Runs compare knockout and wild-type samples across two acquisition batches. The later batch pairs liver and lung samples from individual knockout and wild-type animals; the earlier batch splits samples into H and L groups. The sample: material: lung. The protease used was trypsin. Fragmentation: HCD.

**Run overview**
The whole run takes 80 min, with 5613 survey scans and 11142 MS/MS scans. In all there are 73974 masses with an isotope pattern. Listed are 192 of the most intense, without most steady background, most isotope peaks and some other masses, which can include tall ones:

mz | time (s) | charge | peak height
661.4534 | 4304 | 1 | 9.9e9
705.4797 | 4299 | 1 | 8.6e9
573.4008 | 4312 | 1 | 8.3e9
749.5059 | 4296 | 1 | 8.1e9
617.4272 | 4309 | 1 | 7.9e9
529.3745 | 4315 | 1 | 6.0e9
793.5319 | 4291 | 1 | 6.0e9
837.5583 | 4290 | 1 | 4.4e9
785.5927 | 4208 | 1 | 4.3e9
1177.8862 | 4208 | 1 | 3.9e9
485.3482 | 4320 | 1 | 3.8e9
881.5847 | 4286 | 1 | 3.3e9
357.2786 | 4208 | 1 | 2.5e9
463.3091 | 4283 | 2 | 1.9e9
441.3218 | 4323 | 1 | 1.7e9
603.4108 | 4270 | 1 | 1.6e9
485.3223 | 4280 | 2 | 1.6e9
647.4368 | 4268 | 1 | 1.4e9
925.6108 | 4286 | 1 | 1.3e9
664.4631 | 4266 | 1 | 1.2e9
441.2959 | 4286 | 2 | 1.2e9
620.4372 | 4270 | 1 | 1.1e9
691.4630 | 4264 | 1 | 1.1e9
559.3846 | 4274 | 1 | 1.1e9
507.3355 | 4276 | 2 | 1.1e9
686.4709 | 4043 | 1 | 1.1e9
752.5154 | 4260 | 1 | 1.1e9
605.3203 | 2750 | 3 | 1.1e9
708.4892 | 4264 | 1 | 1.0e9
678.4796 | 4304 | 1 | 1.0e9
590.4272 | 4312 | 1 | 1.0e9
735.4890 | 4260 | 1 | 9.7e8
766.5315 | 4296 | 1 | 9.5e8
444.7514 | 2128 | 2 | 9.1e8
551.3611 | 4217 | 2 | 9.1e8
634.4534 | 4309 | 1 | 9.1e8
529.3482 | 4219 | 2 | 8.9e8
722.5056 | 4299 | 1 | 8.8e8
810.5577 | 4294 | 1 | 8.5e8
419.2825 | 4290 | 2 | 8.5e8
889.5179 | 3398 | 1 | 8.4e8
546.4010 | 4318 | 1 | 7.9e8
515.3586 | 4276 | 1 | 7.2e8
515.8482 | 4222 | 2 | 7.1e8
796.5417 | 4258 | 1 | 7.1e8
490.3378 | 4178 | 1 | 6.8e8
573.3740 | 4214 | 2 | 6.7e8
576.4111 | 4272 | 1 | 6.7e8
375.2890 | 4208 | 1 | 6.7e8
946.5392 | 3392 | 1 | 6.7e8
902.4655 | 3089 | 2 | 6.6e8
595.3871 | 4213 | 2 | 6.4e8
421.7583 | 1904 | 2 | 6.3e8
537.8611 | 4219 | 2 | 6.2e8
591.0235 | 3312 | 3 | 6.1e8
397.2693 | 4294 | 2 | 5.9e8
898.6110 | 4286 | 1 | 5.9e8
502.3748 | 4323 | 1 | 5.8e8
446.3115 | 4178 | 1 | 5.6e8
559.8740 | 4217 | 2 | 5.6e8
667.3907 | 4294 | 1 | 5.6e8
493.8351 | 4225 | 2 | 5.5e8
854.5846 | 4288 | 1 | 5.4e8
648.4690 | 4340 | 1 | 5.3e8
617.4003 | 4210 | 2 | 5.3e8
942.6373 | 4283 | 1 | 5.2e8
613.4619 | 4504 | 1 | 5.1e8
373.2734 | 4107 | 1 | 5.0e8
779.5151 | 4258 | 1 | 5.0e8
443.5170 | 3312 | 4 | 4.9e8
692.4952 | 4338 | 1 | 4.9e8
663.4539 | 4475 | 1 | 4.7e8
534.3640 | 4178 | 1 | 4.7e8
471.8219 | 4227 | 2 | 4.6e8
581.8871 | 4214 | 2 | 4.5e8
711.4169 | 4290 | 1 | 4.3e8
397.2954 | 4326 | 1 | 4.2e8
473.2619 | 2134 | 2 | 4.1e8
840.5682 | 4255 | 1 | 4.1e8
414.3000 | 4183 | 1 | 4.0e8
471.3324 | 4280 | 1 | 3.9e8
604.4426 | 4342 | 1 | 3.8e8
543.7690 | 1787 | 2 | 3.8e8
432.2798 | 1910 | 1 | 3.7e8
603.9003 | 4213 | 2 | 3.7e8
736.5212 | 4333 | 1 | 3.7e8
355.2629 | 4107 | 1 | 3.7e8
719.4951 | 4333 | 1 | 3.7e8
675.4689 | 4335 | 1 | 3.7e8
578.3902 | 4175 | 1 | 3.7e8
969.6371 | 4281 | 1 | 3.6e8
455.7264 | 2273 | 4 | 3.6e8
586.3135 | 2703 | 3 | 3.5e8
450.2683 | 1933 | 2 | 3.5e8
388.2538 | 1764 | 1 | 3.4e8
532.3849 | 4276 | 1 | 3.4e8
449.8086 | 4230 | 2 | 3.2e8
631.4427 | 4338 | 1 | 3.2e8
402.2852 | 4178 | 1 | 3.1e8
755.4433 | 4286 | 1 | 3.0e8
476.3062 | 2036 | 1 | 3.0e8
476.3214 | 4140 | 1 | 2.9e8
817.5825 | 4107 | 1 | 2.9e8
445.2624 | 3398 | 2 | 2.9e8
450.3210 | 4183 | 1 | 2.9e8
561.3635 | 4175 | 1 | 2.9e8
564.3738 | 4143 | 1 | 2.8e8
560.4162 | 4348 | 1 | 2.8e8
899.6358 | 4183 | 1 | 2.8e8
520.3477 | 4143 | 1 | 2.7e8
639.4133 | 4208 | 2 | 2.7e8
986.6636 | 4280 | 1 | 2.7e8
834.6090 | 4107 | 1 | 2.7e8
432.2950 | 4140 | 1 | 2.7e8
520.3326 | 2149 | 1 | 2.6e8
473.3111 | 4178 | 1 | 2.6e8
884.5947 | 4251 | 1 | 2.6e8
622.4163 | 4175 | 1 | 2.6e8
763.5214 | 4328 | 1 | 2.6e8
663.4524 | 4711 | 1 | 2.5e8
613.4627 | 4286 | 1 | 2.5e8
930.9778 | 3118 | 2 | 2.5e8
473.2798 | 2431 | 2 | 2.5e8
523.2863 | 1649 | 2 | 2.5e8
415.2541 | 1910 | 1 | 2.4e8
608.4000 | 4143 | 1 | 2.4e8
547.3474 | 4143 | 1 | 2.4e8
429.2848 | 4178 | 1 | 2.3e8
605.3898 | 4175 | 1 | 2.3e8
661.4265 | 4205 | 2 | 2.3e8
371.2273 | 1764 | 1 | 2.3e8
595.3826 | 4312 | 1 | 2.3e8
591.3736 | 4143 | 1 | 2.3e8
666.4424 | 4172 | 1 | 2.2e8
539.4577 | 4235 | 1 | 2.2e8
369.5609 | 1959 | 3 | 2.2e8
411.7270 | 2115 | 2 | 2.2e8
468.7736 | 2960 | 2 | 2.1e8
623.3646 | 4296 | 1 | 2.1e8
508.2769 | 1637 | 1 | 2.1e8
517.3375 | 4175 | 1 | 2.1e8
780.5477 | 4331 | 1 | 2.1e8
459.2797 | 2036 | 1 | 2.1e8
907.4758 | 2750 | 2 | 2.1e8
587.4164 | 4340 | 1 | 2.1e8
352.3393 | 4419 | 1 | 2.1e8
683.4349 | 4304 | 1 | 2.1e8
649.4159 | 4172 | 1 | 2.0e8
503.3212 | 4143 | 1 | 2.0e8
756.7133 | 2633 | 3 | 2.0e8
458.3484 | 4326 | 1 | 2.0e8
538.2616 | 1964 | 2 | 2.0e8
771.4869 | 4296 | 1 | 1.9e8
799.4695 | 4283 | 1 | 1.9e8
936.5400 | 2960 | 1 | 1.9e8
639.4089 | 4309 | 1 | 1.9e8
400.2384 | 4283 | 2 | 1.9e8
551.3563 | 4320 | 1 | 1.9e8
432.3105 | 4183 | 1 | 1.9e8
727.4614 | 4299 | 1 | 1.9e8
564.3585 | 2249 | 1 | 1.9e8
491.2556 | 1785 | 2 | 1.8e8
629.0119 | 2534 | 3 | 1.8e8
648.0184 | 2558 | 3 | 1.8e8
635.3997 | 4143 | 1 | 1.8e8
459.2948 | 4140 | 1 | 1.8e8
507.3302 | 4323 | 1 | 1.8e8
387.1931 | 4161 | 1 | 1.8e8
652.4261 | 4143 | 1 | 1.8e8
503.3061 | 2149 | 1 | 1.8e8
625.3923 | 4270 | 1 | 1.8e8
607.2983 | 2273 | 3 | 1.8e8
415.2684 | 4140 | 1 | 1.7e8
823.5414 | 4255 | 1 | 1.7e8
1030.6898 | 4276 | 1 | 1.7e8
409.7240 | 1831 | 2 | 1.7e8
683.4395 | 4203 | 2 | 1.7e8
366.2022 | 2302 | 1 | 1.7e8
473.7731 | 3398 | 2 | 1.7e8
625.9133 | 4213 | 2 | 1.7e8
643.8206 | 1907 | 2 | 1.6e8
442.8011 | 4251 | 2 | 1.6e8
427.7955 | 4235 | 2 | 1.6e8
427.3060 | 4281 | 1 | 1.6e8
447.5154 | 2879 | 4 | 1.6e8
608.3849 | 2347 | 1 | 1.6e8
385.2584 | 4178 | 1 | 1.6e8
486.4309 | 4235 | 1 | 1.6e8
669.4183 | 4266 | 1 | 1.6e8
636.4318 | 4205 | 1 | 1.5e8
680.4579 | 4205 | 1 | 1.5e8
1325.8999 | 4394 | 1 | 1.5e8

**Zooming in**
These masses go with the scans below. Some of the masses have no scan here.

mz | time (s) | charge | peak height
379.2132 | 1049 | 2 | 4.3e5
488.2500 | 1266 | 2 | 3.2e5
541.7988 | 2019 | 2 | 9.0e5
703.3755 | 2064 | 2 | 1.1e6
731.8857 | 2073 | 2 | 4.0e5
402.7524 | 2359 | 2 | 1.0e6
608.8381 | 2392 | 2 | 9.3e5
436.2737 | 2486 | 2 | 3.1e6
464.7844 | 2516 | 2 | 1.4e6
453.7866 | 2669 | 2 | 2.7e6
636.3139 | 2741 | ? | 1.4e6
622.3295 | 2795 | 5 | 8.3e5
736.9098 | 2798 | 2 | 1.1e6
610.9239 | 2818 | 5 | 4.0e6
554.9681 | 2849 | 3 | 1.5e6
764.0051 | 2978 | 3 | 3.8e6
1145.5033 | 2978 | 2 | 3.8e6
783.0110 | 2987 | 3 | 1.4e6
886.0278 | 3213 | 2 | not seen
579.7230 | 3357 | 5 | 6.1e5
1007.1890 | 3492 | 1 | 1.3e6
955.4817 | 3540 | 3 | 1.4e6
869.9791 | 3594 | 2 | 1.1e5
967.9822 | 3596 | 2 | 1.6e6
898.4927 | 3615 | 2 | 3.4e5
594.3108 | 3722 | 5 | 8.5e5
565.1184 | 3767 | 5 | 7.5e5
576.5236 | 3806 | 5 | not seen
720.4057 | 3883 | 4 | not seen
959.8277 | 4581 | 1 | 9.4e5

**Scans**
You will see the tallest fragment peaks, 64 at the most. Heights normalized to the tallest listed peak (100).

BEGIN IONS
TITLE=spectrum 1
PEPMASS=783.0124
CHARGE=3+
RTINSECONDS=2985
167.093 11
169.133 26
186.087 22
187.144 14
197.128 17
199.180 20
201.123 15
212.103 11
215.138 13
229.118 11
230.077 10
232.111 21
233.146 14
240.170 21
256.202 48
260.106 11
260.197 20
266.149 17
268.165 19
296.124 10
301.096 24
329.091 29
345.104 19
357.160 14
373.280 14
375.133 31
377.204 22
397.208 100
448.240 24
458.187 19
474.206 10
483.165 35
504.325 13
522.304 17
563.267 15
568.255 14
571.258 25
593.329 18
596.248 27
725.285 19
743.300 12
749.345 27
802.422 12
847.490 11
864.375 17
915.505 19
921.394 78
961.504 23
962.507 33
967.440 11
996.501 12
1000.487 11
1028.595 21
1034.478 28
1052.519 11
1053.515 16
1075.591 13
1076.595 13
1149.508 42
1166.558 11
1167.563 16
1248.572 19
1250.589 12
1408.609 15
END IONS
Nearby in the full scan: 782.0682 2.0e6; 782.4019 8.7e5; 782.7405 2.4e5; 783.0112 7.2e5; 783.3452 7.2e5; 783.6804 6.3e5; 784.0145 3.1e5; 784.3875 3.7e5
Fragment annotation:
268.165 int. PGI
329.091 b2-H2O+
357.160 int. PVC(+57.02)
375.133 int. C(+57.02)VD
377.204 y3+
397.208 int. PGIE
448.240 y4+
474.206 int. VC(+57.02)VD
483.165 b4-H2O+
563.267 y5+
571.258 int. PVC(+57.02)VD
593.329 int. PGIEPV
596.248 b5-H2O+
725.285 b6-H2O+
743.300 b6+
749.345 y6+
864.375 y7+
921.394 y8+
1034.478 y9+
1149.508 y10+
1248.572 y11+
1408.609 y12+
Likeliest peptide: (+57.02)-EC(+57.02)PGIEPVC(+57.02)VDLGDWDATEK 0.65; alternatively E(+57.02)C(+57.02)PGIEPVC(+57.02)VDLGDWDATEK 0.10; alternatively anything else 0.25

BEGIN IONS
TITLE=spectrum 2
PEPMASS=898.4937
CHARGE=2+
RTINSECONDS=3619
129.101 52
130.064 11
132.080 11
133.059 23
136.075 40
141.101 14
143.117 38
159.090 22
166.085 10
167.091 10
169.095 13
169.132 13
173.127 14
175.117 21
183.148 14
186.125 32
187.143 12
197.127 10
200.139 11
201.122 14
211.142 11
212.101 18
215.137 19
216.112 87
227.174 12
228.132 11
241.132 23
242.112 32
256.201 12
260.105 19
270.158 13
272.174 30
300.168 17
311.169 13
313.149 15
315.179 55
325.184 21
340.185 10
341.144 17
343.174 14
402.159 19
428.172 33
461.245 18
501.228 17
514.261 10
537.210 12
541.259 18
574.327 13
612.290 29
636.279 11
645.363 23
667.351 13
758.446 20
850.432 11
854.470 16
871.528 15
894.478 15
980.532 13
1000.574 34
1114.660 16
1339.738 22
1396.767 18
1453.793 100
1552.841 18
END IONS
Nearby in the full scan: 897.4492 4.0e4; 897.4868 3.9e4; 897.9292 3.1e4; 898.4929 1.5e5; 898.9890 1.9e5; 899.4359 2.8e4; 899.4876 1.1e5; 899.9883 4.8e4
Fragment annotation:
159.090 W immonium
175.117 y1+
212.101 int. GGP
216.112 a1+
311.169 int. VGGP
315.179 a2+
340.185 int. PEI
341.144 int. GGPE
343.174 b2+
461.245 y5+
574.327 y6+
645.363 y7+
758.446 y8+
871.528 y9+
1000.574 y10+
1339.738 y13+
1396.767 y14+
1453.793 y15+
1552.841 y16+
Likeliest peptide: (+57.02)-WVGGPEIELIAIATGGR 0.90

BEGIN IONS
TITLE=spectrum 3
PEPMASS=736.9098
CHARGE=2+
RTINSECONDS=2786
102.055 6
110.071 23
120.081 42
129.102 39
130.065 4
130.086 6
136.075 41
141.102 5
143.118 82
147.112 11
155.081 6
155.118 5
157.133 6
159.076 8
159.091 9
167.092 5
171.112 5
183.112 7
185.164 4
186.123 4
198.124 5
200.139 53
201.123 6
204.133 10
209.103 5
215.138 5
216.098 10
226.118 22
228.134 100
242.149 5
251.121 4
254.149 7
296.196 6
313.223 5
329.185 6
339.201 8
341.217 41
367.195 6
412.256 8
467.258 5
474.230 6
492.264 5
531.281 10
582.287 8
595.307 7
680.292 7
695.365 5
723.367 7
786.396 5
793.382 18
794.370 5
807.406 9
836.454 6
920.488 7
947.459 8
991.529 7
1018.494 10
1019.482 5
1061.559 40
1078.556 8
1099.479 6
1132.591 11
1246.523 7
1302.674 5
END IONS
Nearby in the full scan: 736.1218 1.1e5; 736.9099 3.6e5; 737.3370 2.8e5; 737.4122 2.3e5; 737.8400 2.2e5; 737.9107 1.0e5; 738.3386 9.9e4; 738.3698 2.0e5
Fragment annotation:
129.102 y1-H2O+
130.086 y1-NH3+
136.075 Y immonium
143.118 a1+
147.112 y1+
171.112 b1+
186.123 y2-H2O+
198.124 int. PQ-CO
200.139 a2+
204.133 y2+
226.118 int. PQ
228.134 b2+
242.149 int. QI
313.223 a3+
339.201 int. PQI
341.217 b3+
367.195 y3+
412.256 b4+
467.258 int. PQIQ
531.281 y9++
582.287 int. PQIQD
595.307 y5+
695.365 int. PQIQDL
723.367 y6+
836.454 y7+
1061.559 y9+
1132.591 y10+
Likeliest peptide: (+57.02)-LGLAPQIQDLYGK 0.70; alternatively anything else 0.30

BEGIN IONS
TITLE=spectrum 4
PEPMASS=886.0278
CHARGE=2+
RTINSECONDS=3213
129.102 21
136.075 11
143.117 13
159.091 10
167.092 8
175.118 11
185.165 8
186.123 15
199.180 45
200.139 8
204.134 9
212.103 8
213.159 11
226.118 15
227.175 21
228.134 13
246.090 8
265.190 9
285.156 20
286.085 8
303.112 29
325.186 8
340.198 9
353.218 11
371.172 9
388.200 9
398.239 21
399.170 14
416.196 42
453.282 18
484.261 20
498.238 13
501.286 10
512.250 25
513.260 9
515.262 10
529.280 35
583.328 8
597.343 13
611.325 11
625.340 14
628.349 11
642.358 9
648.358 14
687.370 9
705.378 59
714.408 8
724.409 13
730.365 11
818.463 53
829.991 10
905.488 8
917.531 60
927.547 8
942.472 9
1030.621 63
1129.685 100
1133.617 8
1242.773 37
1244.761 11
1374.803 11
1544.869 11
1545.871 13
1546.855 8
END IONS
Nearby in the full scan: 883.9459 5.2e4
Fragment annotation:
129.102 y1-H2O+
185.165 int. IV-CO
186.123 y2-H2O+
199.180 a2+
204.134 y2+
213.159 int. IV
227.175 b2+
246.090 int. NM
285.156 int. LGN
303.112 int. GNM
398.239 b4+
416.196 int. LGNM
501.286 a5+
512.250 b5-NH3+
513.260 b5-NH3+ M+1
529.280 b5+
625.340 b6-NH3+
642.358 b6+
648.358 y5+
705.378 y6+
724.409 b7-NH3+
818.463 y7+
917.531 y8+
1030.621 y9+
1129.685 y10+
1242.773 y11+
1544.869 y14+
1545.871 y14+ M+1
1546.855 y14+ M+2
Likeliest peptide: LLGNMIVIVLGHH(+57.02)LGK 0.35; alternatively LLGNMIVIVLGH(+57.02)HLGK 0.35; alternatively anything else 0.30

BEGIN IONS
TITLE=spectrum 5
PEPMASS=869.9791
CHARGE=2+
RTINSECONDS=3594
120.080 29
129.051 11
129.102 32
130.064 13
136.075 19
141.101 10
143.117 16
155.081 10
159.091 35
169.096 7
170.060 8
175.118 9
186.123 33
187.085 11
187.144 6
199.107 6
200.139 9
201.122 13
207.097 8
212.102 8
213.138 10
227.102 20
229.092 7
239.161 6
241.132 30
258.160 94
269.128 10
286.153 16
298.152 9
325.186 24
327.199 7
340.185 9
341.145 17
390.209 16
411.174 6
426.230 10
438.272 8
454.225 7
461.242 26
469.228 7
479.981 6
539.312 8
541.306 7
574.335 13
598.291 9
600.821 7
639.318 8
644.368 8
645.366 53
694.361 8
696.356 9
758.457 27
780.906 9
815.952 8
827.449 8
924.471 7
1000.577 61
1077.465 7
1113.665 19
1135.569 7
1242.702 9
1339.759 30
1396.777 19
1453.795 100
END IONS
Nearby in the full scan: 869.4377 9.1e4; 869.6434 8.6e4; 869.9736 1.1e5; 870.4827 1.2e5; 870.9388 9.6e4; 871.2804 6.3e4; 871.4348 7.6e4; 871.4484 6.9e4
Compared with scan 2, the neutral mass is about 57.03 Da lighter. The peaks in common include that scan's y5+, y6+, y7+, y8+, y10+, y13+, y14+ and y15+.
Fragment annotation:
155.081 int. GP
159.091 W immonium
175.118 y1+
199.107 int. PE-CO
212.102 int. GGP
227.102 int. PE
258.160 a2+
286.153 b2+
340.185 int. PEI
341.145 int. GGPE
390.209 y4+
461.242 y5+
469.228 int. PEIE
574.335 y6+
645.366 y7+
758.457 y8+
1000.577 y10+
1113.665 y11+
1242.702 y12+
1339.759 y13+
1396.777 y14+
1453.795 y15+
Likeliest peptide: WVGGPEIELIAIATGGR 0.99

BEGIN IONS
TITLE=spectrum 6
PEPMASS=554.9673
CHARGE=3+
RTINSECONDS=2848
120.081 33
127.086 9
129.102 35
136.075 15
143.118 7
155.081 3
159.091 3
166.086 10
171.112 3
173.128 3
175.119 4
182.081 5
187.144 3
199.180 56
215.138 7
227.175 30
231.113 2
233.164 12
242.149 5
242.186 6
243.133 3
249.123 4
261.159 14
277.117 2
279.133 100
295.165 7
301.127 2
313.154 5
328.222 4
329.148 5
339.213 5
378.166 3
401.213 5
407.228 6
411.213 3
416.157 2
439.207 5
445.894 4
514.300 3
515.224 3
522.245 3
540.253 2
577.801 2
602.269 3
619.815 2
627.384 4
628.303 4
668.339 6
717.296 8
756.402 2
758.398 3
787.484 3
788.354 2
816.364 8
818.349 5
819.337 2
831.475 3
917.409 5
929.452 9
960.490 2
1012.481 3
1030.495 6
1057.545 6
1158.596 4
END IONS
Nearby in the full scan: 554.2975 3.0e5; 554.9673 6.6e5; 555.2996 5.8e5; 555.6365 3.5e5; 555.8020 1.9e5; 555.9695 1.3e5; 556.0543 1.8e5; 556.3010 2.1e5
Fragment annotation:
120.081 F immonium
127.086 int. PG-CO
136.075 Y immonium
155.081 int. PG
182.081 y1+
187.144 int. LT-CO
199.180 a2+
215.138 int. LT
227.175 b2+
242.186 int. LK
279.133 y2+
301.127 int. HY
328.222 b3+
378.166 int. YDV
407.228 y3+
416.157 int. HYD
439.207 int. PGFH
445.894 y11+++
515.224 int. HYDV
602.269 int. PGFHY
619.815 y10++
668.339 y11++
717.296 int. PGFHYD
Likeliest peptide: LLTPGFHYDVLKPY 0.99

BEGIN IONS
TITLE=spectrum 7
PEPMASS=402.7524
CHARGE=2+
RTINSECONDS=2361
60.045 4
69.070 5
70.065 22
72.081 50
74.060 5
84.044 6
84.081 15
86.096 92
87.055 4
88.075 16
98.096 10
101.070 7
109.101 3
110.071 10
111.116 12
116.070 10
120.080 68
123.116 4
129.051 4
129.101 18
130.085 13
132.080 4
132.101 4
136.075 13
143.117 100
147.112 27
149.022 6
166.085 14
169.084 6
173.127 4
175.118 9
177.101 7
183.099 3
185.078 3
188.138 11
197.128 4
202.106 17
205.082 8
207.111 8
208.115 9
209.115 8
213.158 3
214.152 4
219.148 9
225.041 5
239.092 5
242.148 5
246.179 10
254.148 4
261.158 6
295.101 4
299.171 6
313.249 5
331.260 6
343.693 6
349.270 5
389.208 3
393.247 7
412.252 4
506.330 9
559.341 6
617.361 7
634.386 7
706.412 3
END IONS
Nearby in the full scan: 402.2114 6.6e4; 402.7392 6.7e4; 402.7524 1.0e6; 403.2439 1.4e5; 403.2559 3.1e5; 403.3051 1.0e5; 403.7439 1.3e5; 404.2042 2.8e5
Fragment annotation:
72.081 V immonium
84.081 K-NH3 immonium
86.096 L/I immonium
120.080 F immonium
129.101 y1-H2O+
130.085 y1-NH3+
143.117 a2+
147.112 y1+
213.158 int. LV
242.148 int. AGL
246.179 y2+
617.361 y6-NH3+
634.386 y6+
Likeliest peptide: LGFAGLVK 0.80; alternatively anything else 0.20

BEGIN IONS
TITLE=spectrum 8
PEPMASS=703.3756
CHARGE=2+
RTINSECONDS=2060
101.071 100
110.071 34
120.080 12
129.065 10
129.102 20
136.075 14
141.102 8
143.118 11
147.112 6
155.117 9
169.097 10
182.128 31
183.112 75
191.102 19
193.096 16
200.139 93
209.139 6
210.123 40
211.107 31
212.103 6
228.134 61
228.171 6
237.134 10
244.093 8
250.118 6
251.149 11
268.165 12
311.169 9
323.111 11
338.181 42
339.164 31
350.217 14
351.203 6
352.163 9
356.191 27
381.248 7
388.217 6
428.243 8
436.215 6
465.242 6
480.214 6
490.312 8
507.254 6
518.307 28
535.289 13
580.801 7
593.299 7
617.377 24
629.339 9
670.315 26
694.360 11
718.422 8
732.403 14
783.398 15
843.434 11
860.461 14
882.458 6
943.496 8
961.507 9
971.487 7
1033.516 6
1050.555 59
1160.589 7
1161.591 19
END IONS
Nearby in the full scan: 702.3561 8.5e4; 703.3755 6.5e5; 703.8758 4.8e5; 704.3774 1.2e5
Fragment annotation:
101.071 a1+
110.071 H immonium
141.102 int. PA-CO
169.097 int. PA
191.102 y2+
200.139 a2+
209.139 int. HV-CO
210.123 b2-H2O+
211.107 b2-NH3+
228.134 b2+
237.134 int. HV
244.093 int. DQ
251.149 int. LH
268.165 int. PAV
338.181 b3-H2O+
339.164 b3-NH3+
350.217 int. VLH
352.163 int. HVD
356.191 b3+
381.248 int. PAVL
428.243 b8-H2O++
436.215 b4-NH3+
465.242 int. LHVD
480.214 int. HVDQ
507.254 b5-NH3+
518.307 int. PAVLH
535.289 b10-H2O++
580.801 y11-H2O++
617.377 int. PAVLHV
670.315 y6+
718.422 b7-H2O+
783.398 y7+
882.458 y8+
1050.555 y10+
1161.591 y11-NH3+
Likeliest peptide: QVQPAVLHVDQTA 0.99

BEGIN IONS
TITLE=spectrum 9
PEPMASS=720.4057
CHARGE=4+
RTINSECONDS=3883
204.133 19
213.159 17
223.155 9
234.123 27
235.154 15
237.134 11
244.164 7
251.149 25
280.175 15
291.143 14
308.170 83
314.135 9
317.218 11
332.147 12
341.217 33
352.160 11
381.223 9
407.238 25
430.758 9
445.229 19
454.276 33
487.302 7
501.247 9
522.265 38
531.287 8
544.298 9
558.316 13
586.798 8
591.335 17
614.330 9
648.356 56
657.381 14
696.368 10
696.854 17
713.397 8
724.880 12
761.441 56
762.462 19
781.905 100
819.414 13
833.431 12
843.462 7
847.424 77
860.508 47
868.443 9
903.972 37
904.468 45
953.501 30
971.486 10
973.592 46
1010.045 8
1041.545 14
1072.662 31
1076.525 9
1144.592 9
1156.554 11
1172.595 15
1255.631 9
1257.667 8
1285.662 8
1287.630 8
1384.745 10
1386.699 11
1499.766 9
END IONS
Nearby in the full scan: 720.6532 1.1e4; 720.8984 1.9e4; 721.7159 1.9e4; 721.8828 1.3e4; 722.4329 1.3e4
Fragment annotation:
204.133 y2+
213.159 int. IV
223.155 int. HL-CO
237.134 int. HV
251.149 int. HL
280.175 a2+
308.170 b2+
317.218 y3+
332.147 int. GHH
352.160 int. HVD
381.223 y7++
407.238 b3+
430.758 y8++
445.229 int. LGHH
454.276 y4+
487.302 y9++
522.265 b4+
591.335 y5+
648.356 y6+
696.368 b11++
724.880 b12++
761.441 y7+
781.905 b13++
847.424 b14++
860.508 y8+
903.972 b15++
904.468 b15++ M+1
953.501 b16++
973.592 y9+
1010.045 b17++
1072.662 y10+
Likeliest peptide: (+57.02)-LHVDPENFRLLGNMIVIVLGHHLGK 0.35; alternatively LH(+57.02)VDPENFRLLGNMIVIVLGHHLGK 0.35; alternatively anything else 0.30

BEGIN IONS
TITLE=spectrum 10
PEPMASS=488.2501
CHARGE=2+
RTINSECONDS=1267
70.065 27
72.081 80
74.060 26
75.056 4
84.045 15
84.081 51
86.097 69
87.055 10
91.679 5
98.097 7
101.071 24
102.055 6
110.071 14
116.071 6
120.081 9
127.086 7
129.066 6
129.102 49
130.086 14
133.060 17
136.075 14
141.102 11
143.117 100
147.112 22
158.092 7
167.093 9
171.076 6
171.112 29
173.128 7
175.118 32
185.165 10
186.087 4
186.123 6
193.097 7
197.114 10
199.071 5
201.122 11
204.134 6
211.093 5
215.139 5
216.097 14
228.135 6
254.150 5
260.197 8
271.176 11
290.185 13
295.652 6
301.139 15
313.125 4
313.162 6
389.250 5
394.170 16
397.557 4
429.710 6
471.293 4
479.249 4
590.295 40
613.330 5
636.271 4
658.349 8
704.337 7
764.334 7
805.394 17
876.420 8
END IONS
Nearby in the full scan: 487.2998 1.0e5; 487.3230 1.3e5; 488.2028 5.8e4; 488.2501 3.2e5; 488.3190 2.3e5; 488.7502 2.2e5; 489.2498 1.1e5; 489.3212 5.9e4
Fragment annotation:
70.065 P immonium
72.081 V immonium
74.060 T immonium
84.081 K-NH3 immonium
87.055 N immonium
129.102 y1-H2O+
130.086 y1-NH3+
143.117 a2+
147.112 y1+
171.112 b2+
254.150 b3-H2O+
295.652 y5++
394.170 y3+
429.710 y8-H2O++
590.295 y5+
704.337 y6+
876.420 y8+
Likeliest peptide: VATNPVSC(+57.02)K 0.99

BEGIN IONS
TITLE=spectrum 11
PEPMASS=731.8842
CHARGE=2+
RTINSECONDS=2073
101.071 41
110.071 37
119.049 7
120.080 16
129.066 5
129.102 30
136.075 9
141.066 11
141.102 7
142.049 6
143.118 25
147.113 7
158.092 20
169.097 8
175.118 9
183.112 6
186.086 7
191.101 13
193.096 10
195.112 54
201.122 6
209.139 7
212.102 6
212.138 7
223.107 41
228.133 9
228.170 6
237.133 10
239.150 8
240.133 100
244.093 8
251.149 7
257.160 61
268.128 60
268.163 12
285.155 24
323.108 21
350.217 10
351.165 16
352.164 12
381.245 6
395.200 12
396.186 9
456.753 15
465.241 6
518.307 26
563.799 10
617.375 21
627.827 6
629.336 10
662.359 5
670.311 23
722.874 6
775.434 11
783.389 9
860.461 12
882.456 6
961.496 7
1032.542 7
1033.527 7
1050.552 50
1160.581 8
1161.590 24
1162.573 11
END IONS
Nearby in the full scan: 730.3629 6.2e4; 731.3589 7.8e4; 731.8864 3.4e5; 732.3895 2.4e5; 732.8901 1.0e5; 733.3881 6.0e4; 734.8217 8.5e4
Relative to scan 8, this peptide measures about 57.02 Da heavier. The peaks in common include that scan's y2+, y6+, y7+, y8+ and y10+. Moved by the same mass: that scan's b2+ to 285.155.
Fragment annotation:
101.071 Q immonium
110.071 H immonium
141.102 int. PA-CO
158.092 a1+
169.097 int. PA
186.086 b1+
191.101 y2+
209.139 int. HV-CO
228.133 int. VQ
237.133 int. HV
244.093 int. DQ
251.149 int. LH
257.160 a2+
268.128 b2-NH3+
268.163 int. PAV
285.155 b2+
350.217 int. VLH
352.164 int. HVD
381.245 int. PAVL
395.200 b3-H2O+
396.186 b3-NH3+
456.753 b8-H2O++
465.241 int. LHVD
518.307 int. PAVLH
563.799 b10-H2O++
617.375 int. PAVLHV
627.827 b11-H2O++
662.359 b6-H2O+
670.311 y6+
722.874 prec-H2O++
775.434 b7-H2O+
783.389 y7+
882.456 y8+
1032.542 y10-H2O+
1033.527 y10-NH3+
1050.552 y10+
1161.590 y11-NH3+
1162.573 y11-NH3+ M+1
Likeliest peptide: (+57.02)-QVQPAVLHVDQTA 0.85; alternatively anything else 0.15

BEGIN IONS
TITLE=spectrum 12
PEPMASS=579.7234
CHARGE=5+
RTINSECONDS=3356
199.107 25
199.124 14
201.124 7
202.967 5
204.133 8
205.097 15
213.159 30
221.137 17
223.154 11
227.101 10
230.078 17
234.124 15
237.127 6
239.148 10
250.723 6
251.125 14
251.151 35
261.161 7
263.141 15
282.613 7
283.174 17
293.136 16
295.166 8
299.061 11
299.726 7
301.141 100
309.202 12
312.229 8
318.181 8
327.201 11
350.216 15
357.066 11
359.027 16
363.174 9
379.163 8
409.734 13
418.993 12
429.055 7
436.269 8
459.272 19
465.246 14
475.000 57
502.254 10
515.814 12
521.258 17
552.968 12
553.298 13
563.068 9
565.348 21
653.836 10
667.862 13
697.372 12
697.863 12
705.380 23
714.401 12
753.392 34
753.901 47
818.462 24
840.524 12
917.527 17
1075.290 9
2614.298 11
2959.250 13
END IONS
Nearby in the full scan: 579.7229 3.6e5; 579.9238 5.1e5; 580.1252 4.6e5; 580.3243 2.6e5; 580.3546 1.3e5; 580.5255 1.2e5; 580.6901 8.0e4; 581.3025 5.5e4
Fragment annotation:
204.133 y2+
223.154 a2+
251.151 b2+
312.229 int. VIV
350.216 b3+
409.734 y7++
436.269 y4-H2O+
459.272 y8++
465.246 b4+
502.254 int. LGH(+57.02)H
515.814 y9++
565.348 y10++
667.862 b11++
705.380 y6+
753.392 b13++
753.901 b13++ M+1
818.462 y7+
917.527 y8+
Likeliest peptide: LHVDPENFRLLGNM(+15.99)IVIVLGH(+57.02)HLGK 0.30; alternatively LHVDPENFRLLGNM(+15.99)IVIVLGHH(+57.02)LGK 0.10; alternatively anything else 0.60

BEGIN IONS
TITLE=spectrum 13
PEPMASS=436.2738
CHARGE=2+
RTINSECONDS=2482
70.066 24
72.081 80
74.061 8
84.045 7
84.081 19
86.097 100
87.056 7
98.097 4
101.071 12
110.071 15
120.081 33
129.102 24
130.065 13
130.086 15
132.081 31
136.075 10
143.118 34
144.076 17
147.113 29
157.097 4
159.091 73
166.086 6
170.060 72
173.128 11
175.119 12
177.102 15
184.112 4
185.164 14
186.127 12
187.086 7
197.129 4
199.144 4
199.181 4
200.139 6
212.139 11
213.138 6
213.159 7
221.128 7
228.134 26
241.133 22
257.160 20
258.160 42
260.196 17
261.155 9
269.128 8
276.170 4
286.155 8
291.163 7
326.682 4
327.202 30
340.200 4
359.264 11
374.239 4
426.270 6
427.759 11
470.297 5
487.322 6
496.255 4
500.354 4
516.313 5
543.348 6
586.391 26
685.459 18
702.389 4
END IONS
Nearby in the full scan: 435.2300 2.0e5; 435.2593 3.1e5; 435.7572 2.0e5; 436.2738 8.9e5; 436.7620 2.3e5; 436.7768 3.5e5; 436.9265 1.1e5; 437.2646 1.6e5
Fragment annotation:
72.081 V immonium
84.045 Q-NH3 immonium
84.081 K-NH3 immonium
86.097 L/I immonium
101.071 Q immonium
129.102 y1-H2O+
130.086 y1-NH3+
147.113 y1+
159.091 W immonium
185.164 int. VL-CO
199.144 int. VV
200.139 int. VQ-CO
213.159 int. VL
228.134 int. VQ
258.160 a2+
260.196 y2+
286.155 b2+
327.202 int. VVQ
359.264 y3+
426.270 int. VVQV
427.759 prec-NH3++
470.297 y4-NH3+
487.322 y4+
496.255 b4-NH3+
586.391 y5+
685.459 y6+
Likeliest peptide: WVVQVLK 0.99

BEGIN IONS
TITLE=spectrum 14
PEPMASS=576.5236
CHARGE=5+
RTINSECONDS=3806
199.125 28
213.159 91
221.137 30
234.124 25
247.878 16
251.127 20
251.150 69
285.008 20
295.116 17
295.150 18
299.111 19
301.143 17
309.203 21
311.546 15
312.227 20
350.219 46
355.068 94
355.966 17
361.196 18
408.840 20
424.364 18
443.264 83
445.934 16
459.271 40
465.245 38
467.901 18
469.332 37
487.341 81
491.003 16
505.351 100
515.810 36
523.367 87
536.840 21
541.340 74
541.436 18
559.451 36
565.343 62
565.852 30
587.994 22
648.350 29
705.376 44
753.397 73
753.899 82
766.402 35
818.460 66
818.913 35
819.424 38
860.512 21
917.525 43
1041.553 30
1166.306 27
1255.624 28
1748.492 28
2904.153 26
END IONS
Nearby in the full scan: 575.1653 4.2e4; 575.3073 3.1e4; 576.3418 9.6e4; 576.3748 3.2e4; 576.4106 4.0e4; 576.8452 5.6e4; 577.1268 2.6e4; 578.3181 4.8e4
Fragment annotation:
251.150 b2+
312.227 int. VIV
350.219 b3+
459.271 y8++
465.245 b4+
515.810 y9++
565.343 y10++
565.852 y10++ M+1
648.350 y5+
705.376 y6+
753.397 b13++
753.899 b13++ M+1
818.460 y7+
818.913 b14++
819.424 b14++ M+1
917.525 y8+
Likeliest peptide: LHVDPENFRLLGNMIVIVLGH(+57.02)HLGK 0.20; alternatively LHVDPENFRLLGNMIVIVLGHH(+57.02)LGK 0.20; alternatively anything else 0.60

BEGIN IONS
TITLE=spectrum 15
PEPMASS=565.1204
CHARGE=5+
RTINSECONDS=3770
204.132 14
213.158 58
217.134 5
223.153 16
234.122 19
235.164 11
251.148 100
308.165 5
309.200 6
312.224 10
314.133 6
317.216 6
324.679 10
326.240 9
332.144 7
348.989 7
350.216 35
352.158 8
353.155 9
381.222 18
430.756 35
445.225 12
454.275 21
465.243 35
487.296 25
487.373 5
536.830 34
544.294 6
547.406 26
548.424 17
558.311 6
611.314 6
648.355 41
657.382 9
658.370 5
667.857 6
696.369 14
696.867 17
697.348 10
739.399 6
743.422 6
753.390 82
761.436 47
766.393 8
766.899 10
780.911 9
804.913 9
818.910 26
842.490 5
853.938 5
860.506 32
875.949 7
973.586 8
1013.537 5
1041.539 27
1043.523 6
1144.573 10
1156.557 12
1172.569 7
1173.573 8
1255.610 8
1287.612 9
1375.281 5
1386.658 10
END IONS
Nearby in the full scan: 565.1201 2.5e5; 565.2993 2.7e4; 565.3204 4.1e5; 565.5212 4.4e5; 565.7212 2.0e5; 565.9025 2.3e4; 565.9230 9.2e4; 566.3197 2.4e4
Fragment annotation:
204.132 y2+
213.158 int. IV
223.153 a2+
251.148 b2+
308.165 int. LGH
312.224 int. VIV
317.216 y3+
324.679 y6++
326.240 int. IVI
332.144 int. GHH
350.216 b3+
352.158 int. HVD
381.222 y7++
430.756 y8++
445.225 int. LGHH
454.275 y4+
465.243 b4+
487.296 y9++
536.830 y10++
611.314 b10++
648.355 y6+
667.857 b11++
696.369 b12++
696.867 b12++ M+1
753.390 b13++
761.436 y7+
818.910 b14++
860.506 y8+
973.586 y9+
Likeliest peptide: LHVDPENFRLLGNMIVIVLGHHLGK 0.99

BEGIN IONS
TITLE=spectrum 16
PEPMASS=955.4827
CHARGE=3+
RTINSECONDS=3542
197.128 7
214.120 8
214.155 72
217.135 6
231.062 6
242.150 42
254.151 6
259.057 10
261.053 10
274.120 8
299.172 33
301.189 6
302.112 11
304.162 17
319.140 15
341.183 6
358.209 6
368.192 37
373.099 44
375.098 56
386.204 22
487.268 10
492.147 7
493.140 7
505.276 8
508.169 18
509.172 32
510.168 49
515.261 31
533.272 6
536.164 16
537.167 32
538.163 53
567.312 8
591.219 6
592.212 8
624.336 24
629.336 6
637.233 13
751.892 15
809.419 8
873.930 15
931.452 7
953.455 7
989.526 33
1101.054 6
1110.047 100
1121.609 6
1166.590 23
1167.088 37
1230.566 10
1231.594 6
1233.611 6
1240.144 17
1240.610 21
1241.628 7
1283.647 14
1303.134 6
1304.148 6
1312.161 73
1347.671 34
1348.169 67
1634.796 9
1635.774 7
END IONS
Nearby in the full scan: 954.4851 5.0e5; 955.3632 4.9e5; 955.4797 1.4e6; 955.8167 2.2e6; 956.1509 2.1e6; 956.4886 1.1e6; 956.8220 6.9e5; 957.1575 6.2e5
Fragment annotation:
214.155 a2+
242.150 b2+
299.172 b3+
304.162 y2+
358.209 a4+
368.192 b4-H2O+
386.204 b4+
505.276 a5+
515.261 b5-H2O+
533.272 b5+
751.892 y13++
809.419 y14++
873.930 y15++
931.452 y16++
989.526 y9+
1101.054 y19-H2O++
1110.047 y19++
1166.590 y20++
1167.088 y20++ M+1
1233.611 y11+
1283.647 y22++
1303.134 y23-H2O++
1312.161 y23++
1347.671 y24++
1348.169 y24++ M+1
Likeliest peptide: (+57.02)-IAGSFLPFLDEDRLEDLGVSSLEER 0.80; alternatively anything else 0.20

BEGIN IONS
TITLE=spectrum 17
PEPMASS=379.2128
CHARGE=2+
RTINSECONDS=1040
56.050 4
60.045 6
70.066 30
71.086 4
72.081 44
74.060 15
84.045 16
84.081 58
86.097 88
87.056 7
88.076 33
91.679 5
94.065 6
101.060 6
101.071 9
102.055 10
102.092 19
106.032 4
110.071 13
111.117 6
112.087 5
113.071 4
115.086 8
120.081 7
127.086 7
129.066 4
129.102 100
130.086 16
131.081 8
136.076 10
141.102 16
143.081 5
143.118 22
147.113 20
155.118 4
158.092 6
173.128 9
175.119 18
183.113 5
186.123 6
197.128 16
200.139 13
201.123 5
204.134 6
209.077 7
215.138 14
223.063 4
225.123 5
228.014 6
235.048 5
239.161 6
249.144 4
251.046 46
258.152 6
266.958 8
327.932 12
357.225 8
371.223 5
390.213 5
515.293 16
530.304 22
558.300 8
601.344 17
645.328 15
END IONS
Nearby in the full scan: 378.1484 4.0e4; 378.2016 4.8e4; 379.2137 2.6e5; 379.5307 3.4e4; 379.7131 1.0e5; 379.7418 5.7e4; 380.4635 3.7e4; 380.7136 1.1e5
Fragment annotation: -
Likeliest peptide: unknown

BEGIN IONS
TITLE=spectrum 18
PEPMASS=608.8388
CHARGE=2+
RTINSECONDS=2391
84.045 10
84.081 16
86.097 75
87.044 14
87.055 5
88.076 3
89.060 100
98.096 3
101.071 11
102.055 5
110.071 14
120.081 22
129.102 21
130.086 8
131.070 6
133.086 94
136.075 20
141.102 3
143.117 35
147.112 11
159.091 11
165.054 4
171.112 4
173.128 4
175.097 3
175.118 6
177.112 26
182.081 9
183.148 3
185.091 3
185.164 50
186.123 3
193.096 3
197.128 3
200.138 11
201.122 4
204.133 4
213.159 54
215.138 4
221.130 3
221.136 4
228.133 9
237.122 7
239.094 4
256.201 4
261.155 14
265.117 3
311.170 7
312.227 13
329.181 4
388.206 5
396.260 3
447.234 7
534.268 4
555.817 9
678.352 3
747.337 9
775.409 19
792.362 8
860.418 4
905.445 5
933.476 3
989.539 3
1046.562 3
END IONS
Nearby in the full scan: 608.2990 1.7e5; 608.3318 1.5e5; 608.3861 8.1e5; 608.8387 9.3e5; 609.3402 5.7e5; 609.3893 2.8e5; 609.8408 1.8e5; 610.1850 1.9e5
Fragment annotation:
86.097 L/I immonium
120.081 F immonium
143.117 a1+
171.112 b1+
175.118 y1+
200.138 a2+
228.133 b2+
311.170 b3-H2O+
329.181 b3+
388.206 y7++
678.352 y6+
775.409 y7+
989.539 y9+
1046.562 y10+
Likeliest peptide: (+57.02)-LGTLPPAFSTR 0.70; alternatively anything else 0.30

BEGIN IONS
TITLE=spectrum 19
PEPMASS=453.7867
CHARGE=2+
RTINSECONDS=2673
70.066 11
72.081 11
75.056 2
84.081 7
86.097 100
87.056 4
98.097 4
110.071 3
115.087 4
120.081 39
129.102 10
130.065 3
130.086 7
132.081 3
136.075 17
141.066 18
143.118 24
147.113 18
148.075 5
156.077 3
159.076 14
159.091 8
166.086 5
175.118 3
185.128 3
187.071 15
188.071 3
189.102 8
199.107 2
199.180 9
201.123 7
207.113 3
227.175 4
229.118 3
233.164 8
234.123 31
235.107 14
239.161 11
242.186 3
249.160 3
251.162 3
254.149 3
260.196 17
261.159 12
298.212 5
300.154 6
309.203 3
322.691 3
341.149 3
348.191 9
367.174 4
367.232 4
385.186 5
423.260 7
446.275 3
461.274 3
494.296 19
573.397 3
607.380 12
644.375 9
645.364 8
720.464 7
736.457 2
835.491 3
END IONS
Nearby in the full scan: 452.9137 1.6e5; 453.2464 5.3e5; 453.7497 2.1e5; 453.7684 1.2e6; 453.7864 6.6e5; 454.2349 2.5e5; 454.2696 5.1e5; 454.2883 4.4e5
Fragment annotation:
84.081 K-NH3 immonium
86.097 L/I immonium
129.102 y1-H2O+
130.086 y1-NH3+
136.075 Y immonium
143.118 a1+
147.113 y1+
242.186 y2-H2O+
260.196 y2+
573.397 y5+
736.457 y6+
Likeliest peptide: (+57.02)-IYISLLK 0.75; alternatively anything else 0.25

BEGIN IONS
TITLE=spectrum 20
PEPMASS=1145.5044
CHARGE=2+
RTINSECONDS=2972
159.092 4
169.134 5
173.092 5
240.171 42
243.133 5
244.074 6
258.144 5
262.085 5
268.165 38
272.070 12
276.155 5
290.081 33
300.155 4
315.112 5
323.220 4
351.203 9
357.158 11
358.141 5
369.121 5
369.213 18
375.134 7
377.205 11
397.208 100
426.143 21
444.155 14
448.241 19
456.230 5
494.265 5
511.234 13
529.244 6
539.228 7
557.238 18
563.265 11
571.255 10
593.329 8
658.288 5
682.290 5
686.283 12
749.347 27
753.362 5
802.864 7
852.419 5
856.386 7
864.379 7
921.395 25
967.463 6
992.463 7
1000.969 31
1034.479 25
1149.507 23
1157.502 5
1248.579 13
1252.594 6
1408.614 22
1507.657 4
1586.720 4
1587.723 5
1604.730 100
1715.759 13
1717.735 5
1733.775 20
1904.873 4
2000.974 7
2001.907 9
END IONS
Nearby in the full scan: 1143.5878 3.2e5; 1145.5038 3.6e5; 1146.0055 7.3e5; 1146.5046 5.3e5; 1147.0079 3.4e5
Fragment annotation:
159.092 W immonium
173.092 int. AT
243.133 int. IE
258.144 y2-H2O+
262.085 a2+
268.165 int. PGI
272.070 b2-H2O+
276.155 y2+
290.081 b2+
300.155 int. GIE
315.112 int. C(+57.02)PG
357.158 int. PVC(+57.02)
369.121 b3-H2O+
375.134 int. C(+57.02)VD
377.205 y3+
397.208 int. PGIE
426.143 b4-H2O+
444.155 b4+
448.241 y4+
456.230 int. PVC(+57.02)V
494.265 int. PGIEP
529.244 a5+
539.228 b5-H2O+
557.238 b5+
563.265 y5+
571.255 int. PVC(+57.02)VD
593.329 int. PGIEPV
658.288 a6+
686.283 b6+
749.347 y6+
802.864 y14++
864.379 y7+
921.395 y8+
992.463 y18-NH3++
1000.969 y18++
1034.479 y9+
1149.507 y10+
1248.579 y11+
1408.614 y12+
1586.720 y14-H2O+
1587.723 y14-H2O+ M+1
1604.730 y14+
1715.759 y15-H2O+
1733.775 y15+
Likeliest peptide: EC(+57.02)PGIEPVC(+57.02)VDLGDWDATEK 0.99

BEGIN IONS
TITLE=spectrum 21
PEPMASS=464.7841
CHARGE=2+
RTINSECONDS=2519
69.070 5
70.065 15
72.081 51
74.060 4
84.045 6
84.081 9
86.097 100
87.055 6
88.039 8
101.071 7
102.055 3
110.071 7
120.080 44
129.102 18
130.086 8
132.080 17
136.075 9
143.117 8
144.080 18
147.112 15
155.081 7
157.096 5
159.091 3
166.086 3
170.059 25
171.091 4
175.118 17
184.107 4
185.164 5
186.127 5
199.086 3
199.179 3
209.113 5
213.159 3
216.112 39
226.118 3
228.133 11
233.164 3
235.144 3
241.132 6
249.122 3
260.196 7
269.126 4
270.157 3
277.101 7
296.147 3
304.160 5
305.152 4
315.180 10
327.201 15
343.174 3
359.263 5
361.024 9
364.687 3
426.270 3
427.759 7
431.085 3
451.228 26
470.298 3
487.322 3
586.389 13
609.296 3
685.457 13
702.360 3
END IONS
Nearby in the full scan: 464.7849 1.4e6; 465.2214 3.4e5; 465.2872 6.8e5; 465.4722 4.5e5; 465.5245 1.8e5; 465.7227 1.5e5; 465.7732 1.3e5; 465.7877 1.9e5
Relative to scan 13, the neutral mass is about 57.02 Da heavier. Shared peaks include scan 13's y1+, y2+, y3+, y4+, y5+ and y6+. Moved by the same mass: that scan's b2+ to 343.174.
Fragment annotation:
72.081 V immonium
84.045 Q-NH3 immonium
84.081 K-NH3 immonium
86.097 L/I immonium
101.071 Q immonium
129.102 y1-H2O+
130.086 y1-NH3+
147.112 y1+
159.091 W immonium
185.164 int. VL-CO
213.159 int. VL
216.112 a1+
228.133 int. VQ
260.196 y2+
315.180 a2+
327.201 int. VVQ
343.174 b2+
359.263 y3+
426.270 int. VVQV
470.298 y4-NH3+
487.322 y4+
586.389 y5+
685.457 y6+
Likeliest peptide: (+57.02)-WVVQVLK 0.75; alternatively anything else 0.25

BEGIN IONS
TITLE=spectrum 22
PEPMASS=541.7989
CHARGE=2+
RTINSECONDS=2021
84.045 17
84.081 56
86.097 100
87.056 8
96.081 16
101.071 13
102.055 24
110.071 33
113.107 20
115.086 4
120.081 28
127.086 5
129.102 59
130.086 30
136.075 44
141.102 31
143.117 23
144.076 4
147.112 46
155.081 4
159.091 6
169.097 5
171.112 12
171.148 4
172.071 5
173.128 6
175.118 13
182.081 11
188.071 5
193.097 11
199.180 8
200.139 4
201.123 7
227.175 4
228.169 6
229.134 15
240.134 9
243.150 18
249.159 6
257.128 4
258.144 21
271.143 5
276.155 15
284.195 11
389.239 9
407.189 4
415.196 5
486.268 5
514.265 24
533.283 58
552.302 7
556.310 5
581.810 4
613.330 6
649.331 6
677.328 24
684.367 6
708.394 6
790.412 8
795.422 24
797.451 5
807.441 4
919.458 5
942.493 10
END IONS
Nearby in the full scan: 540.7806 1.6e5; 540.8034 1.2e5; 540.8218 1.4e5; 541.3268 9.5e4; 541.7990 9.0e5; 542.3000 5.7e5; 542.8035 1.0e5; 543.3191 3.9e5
Fragment annotation: -
Likeliest peptide: not identified

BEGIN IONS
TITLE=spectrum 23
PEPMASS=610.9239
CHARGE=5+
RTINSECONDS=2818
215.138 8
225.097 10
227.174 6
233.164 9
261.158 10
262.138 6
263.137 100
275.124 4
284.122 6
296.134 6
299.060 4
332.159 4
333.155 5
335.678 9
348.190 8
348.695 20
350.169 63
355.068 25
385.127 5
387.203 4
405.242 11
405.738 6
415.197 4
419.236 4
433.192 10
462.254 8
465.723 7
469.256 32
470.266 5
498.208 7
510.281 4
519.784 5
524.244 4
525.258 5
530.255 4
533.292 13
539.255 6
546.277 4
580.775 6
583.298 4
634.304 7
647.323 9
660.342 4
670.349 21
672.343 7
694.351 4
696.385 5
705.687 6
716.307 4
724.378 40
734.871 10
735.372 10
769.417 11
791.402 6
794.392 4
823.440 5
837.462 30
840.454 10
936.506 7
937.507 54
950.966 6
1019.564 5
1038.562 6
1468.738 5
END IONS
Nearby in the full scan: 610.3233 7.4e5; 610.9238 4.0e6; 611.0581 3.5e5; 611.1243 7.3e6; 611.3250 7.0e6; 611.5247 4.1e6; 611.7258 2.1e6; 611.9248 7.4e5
Fragment annotation:
215.138 int. TL
225.097 int. SH
227.174 b2+
262.138 y2+
275.124 int. HH
284.122 int. PAD
296.134 int. ASH
335.678 y6++
385.127 int. SHC(+57.02)
387.203 int. C(+57.02)LL
419.236 b7++
433.192 int. ASHH
462.254 y4+
469.256 y9++
498.208 int. LSHC(+57.02)
510.281 b9-H2O++
519.784 y10++
533.292 y5+
670.349 y6+
696.385 a6+
705.687 y20+++
724.378 b6+
734.871 y14++
735.372 y14++ M+1
769.417 y7+
837.462 b7+
840.454 y8+
937.507 y9+
950.966 y18++
1019.564 b9-H2O+
1038.562 y10+
1468.738 y14+
Likeliest peptide: LLSHC(+57.02)LLVTLASHHPADFTPAVHASLDK 0.99

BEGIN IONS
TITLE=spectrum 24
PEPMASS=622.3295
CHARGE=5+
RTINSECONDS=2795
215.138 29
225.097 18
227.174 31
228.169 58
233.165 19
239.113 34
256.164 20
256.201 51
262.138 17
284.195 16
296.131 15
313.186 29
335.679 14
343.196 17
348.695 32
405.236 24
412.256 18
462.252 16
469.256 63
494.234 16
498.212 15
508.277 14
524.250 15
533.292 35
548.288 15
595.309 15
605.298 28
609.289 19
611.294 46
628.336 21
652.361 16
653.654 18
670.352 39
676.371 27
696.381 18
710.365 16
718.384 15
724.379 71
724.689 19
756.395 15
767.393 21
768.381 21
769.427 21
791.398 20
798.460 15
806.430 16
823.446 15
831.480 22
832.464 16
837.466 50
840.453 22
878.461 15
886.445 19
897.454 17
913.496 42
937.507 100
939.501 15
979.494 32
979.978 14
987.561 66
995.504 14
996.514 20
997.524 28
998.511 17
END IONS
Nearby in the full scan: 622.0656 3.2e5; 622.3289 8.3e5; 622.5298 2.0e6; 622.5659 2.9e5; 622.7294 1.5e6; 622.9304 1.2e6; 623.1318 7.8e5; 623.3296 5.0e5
Fragment annotation:
227.174 b2+
262.138 y2+
296.131 int. HAS
335.679 y6++
462.252 y4+
469.256 y9++
498.212 int. LSHC(+57.02)
533.292 y5+
611.294 b5+
670.352 y6+
696.381 a6+
724.379 b6+
724.689 y20+++
769.427 y7+
837.466 b7+
840.453 y8+
886.445 y24+++
937.507 y9+
Likeliest peptide: LLSHC(+57.02)LLVTLASH(+57.02)HPADFTPAVHASLDK 0.30; alternatively LLSHC(+57.02)LLVTLASHH(+57.02)PADFTPAVHASLDK 0.30; alternatively anything else 0.40

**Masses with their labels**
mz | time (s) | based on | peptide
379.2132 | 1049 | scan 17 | unassigned
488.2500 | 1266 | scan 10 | VATNPVSC(+57.02)K
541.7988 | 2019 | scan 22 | unassigned
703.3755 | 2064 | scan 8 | QVQPAVLHVDQTA
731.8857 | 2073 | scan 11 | (+57.02)-QVQPAVLHVDQTA
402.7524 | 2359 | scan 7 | LGFAGLVK (uncertain)
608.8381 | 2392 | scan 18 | (+57.02)-LGTLPPAFSTR (uncertain)
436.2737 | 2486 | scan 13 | WVVQVLK
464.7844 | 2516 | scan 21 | (+57.02)-WVVQVLK (uncertain)
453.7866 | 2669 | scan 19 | (+57.02)-IYISLLK (uncertain)
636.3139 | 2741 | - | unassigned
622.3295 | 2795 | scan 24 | LLSHC(+57.02)LLVTLASH(+57.02)HPADFTPAVHASLDK (only a guess)
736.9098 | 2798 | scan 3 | (+57.02)-LGLAPQIQDLYGK (uncertain)
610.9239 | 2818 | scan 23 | LLSHC(+57.02)LLVTLASHHPADFTPAVHASLDK
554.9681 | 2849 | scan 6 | LLTPGFHYDVLKPY
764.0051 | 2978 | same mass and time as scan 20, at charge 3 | EC(+57.02)PGIEPVC(+57.02)VDLGDWDATEK
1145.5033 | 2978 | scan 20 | EC(+57.02)PGIEPVC(+57.02)VDLGDWDATEK
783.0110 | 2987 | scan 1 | (+57.02)-EC(+57.02)PGIEPVC(+57.02)VDLGDWDATEK (uncertain)
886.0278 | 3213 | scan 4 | LLGNMIVIVLGHH(+57.02)LGK (only a guess)
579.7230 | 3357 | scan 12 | LHVDPENFRLLGNM(+15.99)IVIVLGH(+57.02)HLGK (only a guess)
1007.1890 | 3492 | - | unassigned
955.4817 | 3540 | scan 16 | (+57.02)-IAGSFLPFLDEDRLEDLGVSSLEER (uncertain)
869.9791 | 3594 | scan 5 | WVGGPEIELIAIATGGR
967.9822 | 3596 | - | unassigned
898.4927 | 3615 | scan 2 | (+57.02)-WVGGPEIELIAIATGGR
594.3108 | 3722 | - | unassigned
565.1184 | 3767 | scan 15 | LHVDPENFRLLGNMIVIVLGHHLGK
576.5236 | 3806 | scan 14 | LHVDPENFRLLGNMIVIVLGH(+57.02)HLGK (only a guess)
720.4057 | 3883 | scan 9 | (+57.02)-LHVDPENFRLLGNMIVIVLGHHLGK (only a guess)
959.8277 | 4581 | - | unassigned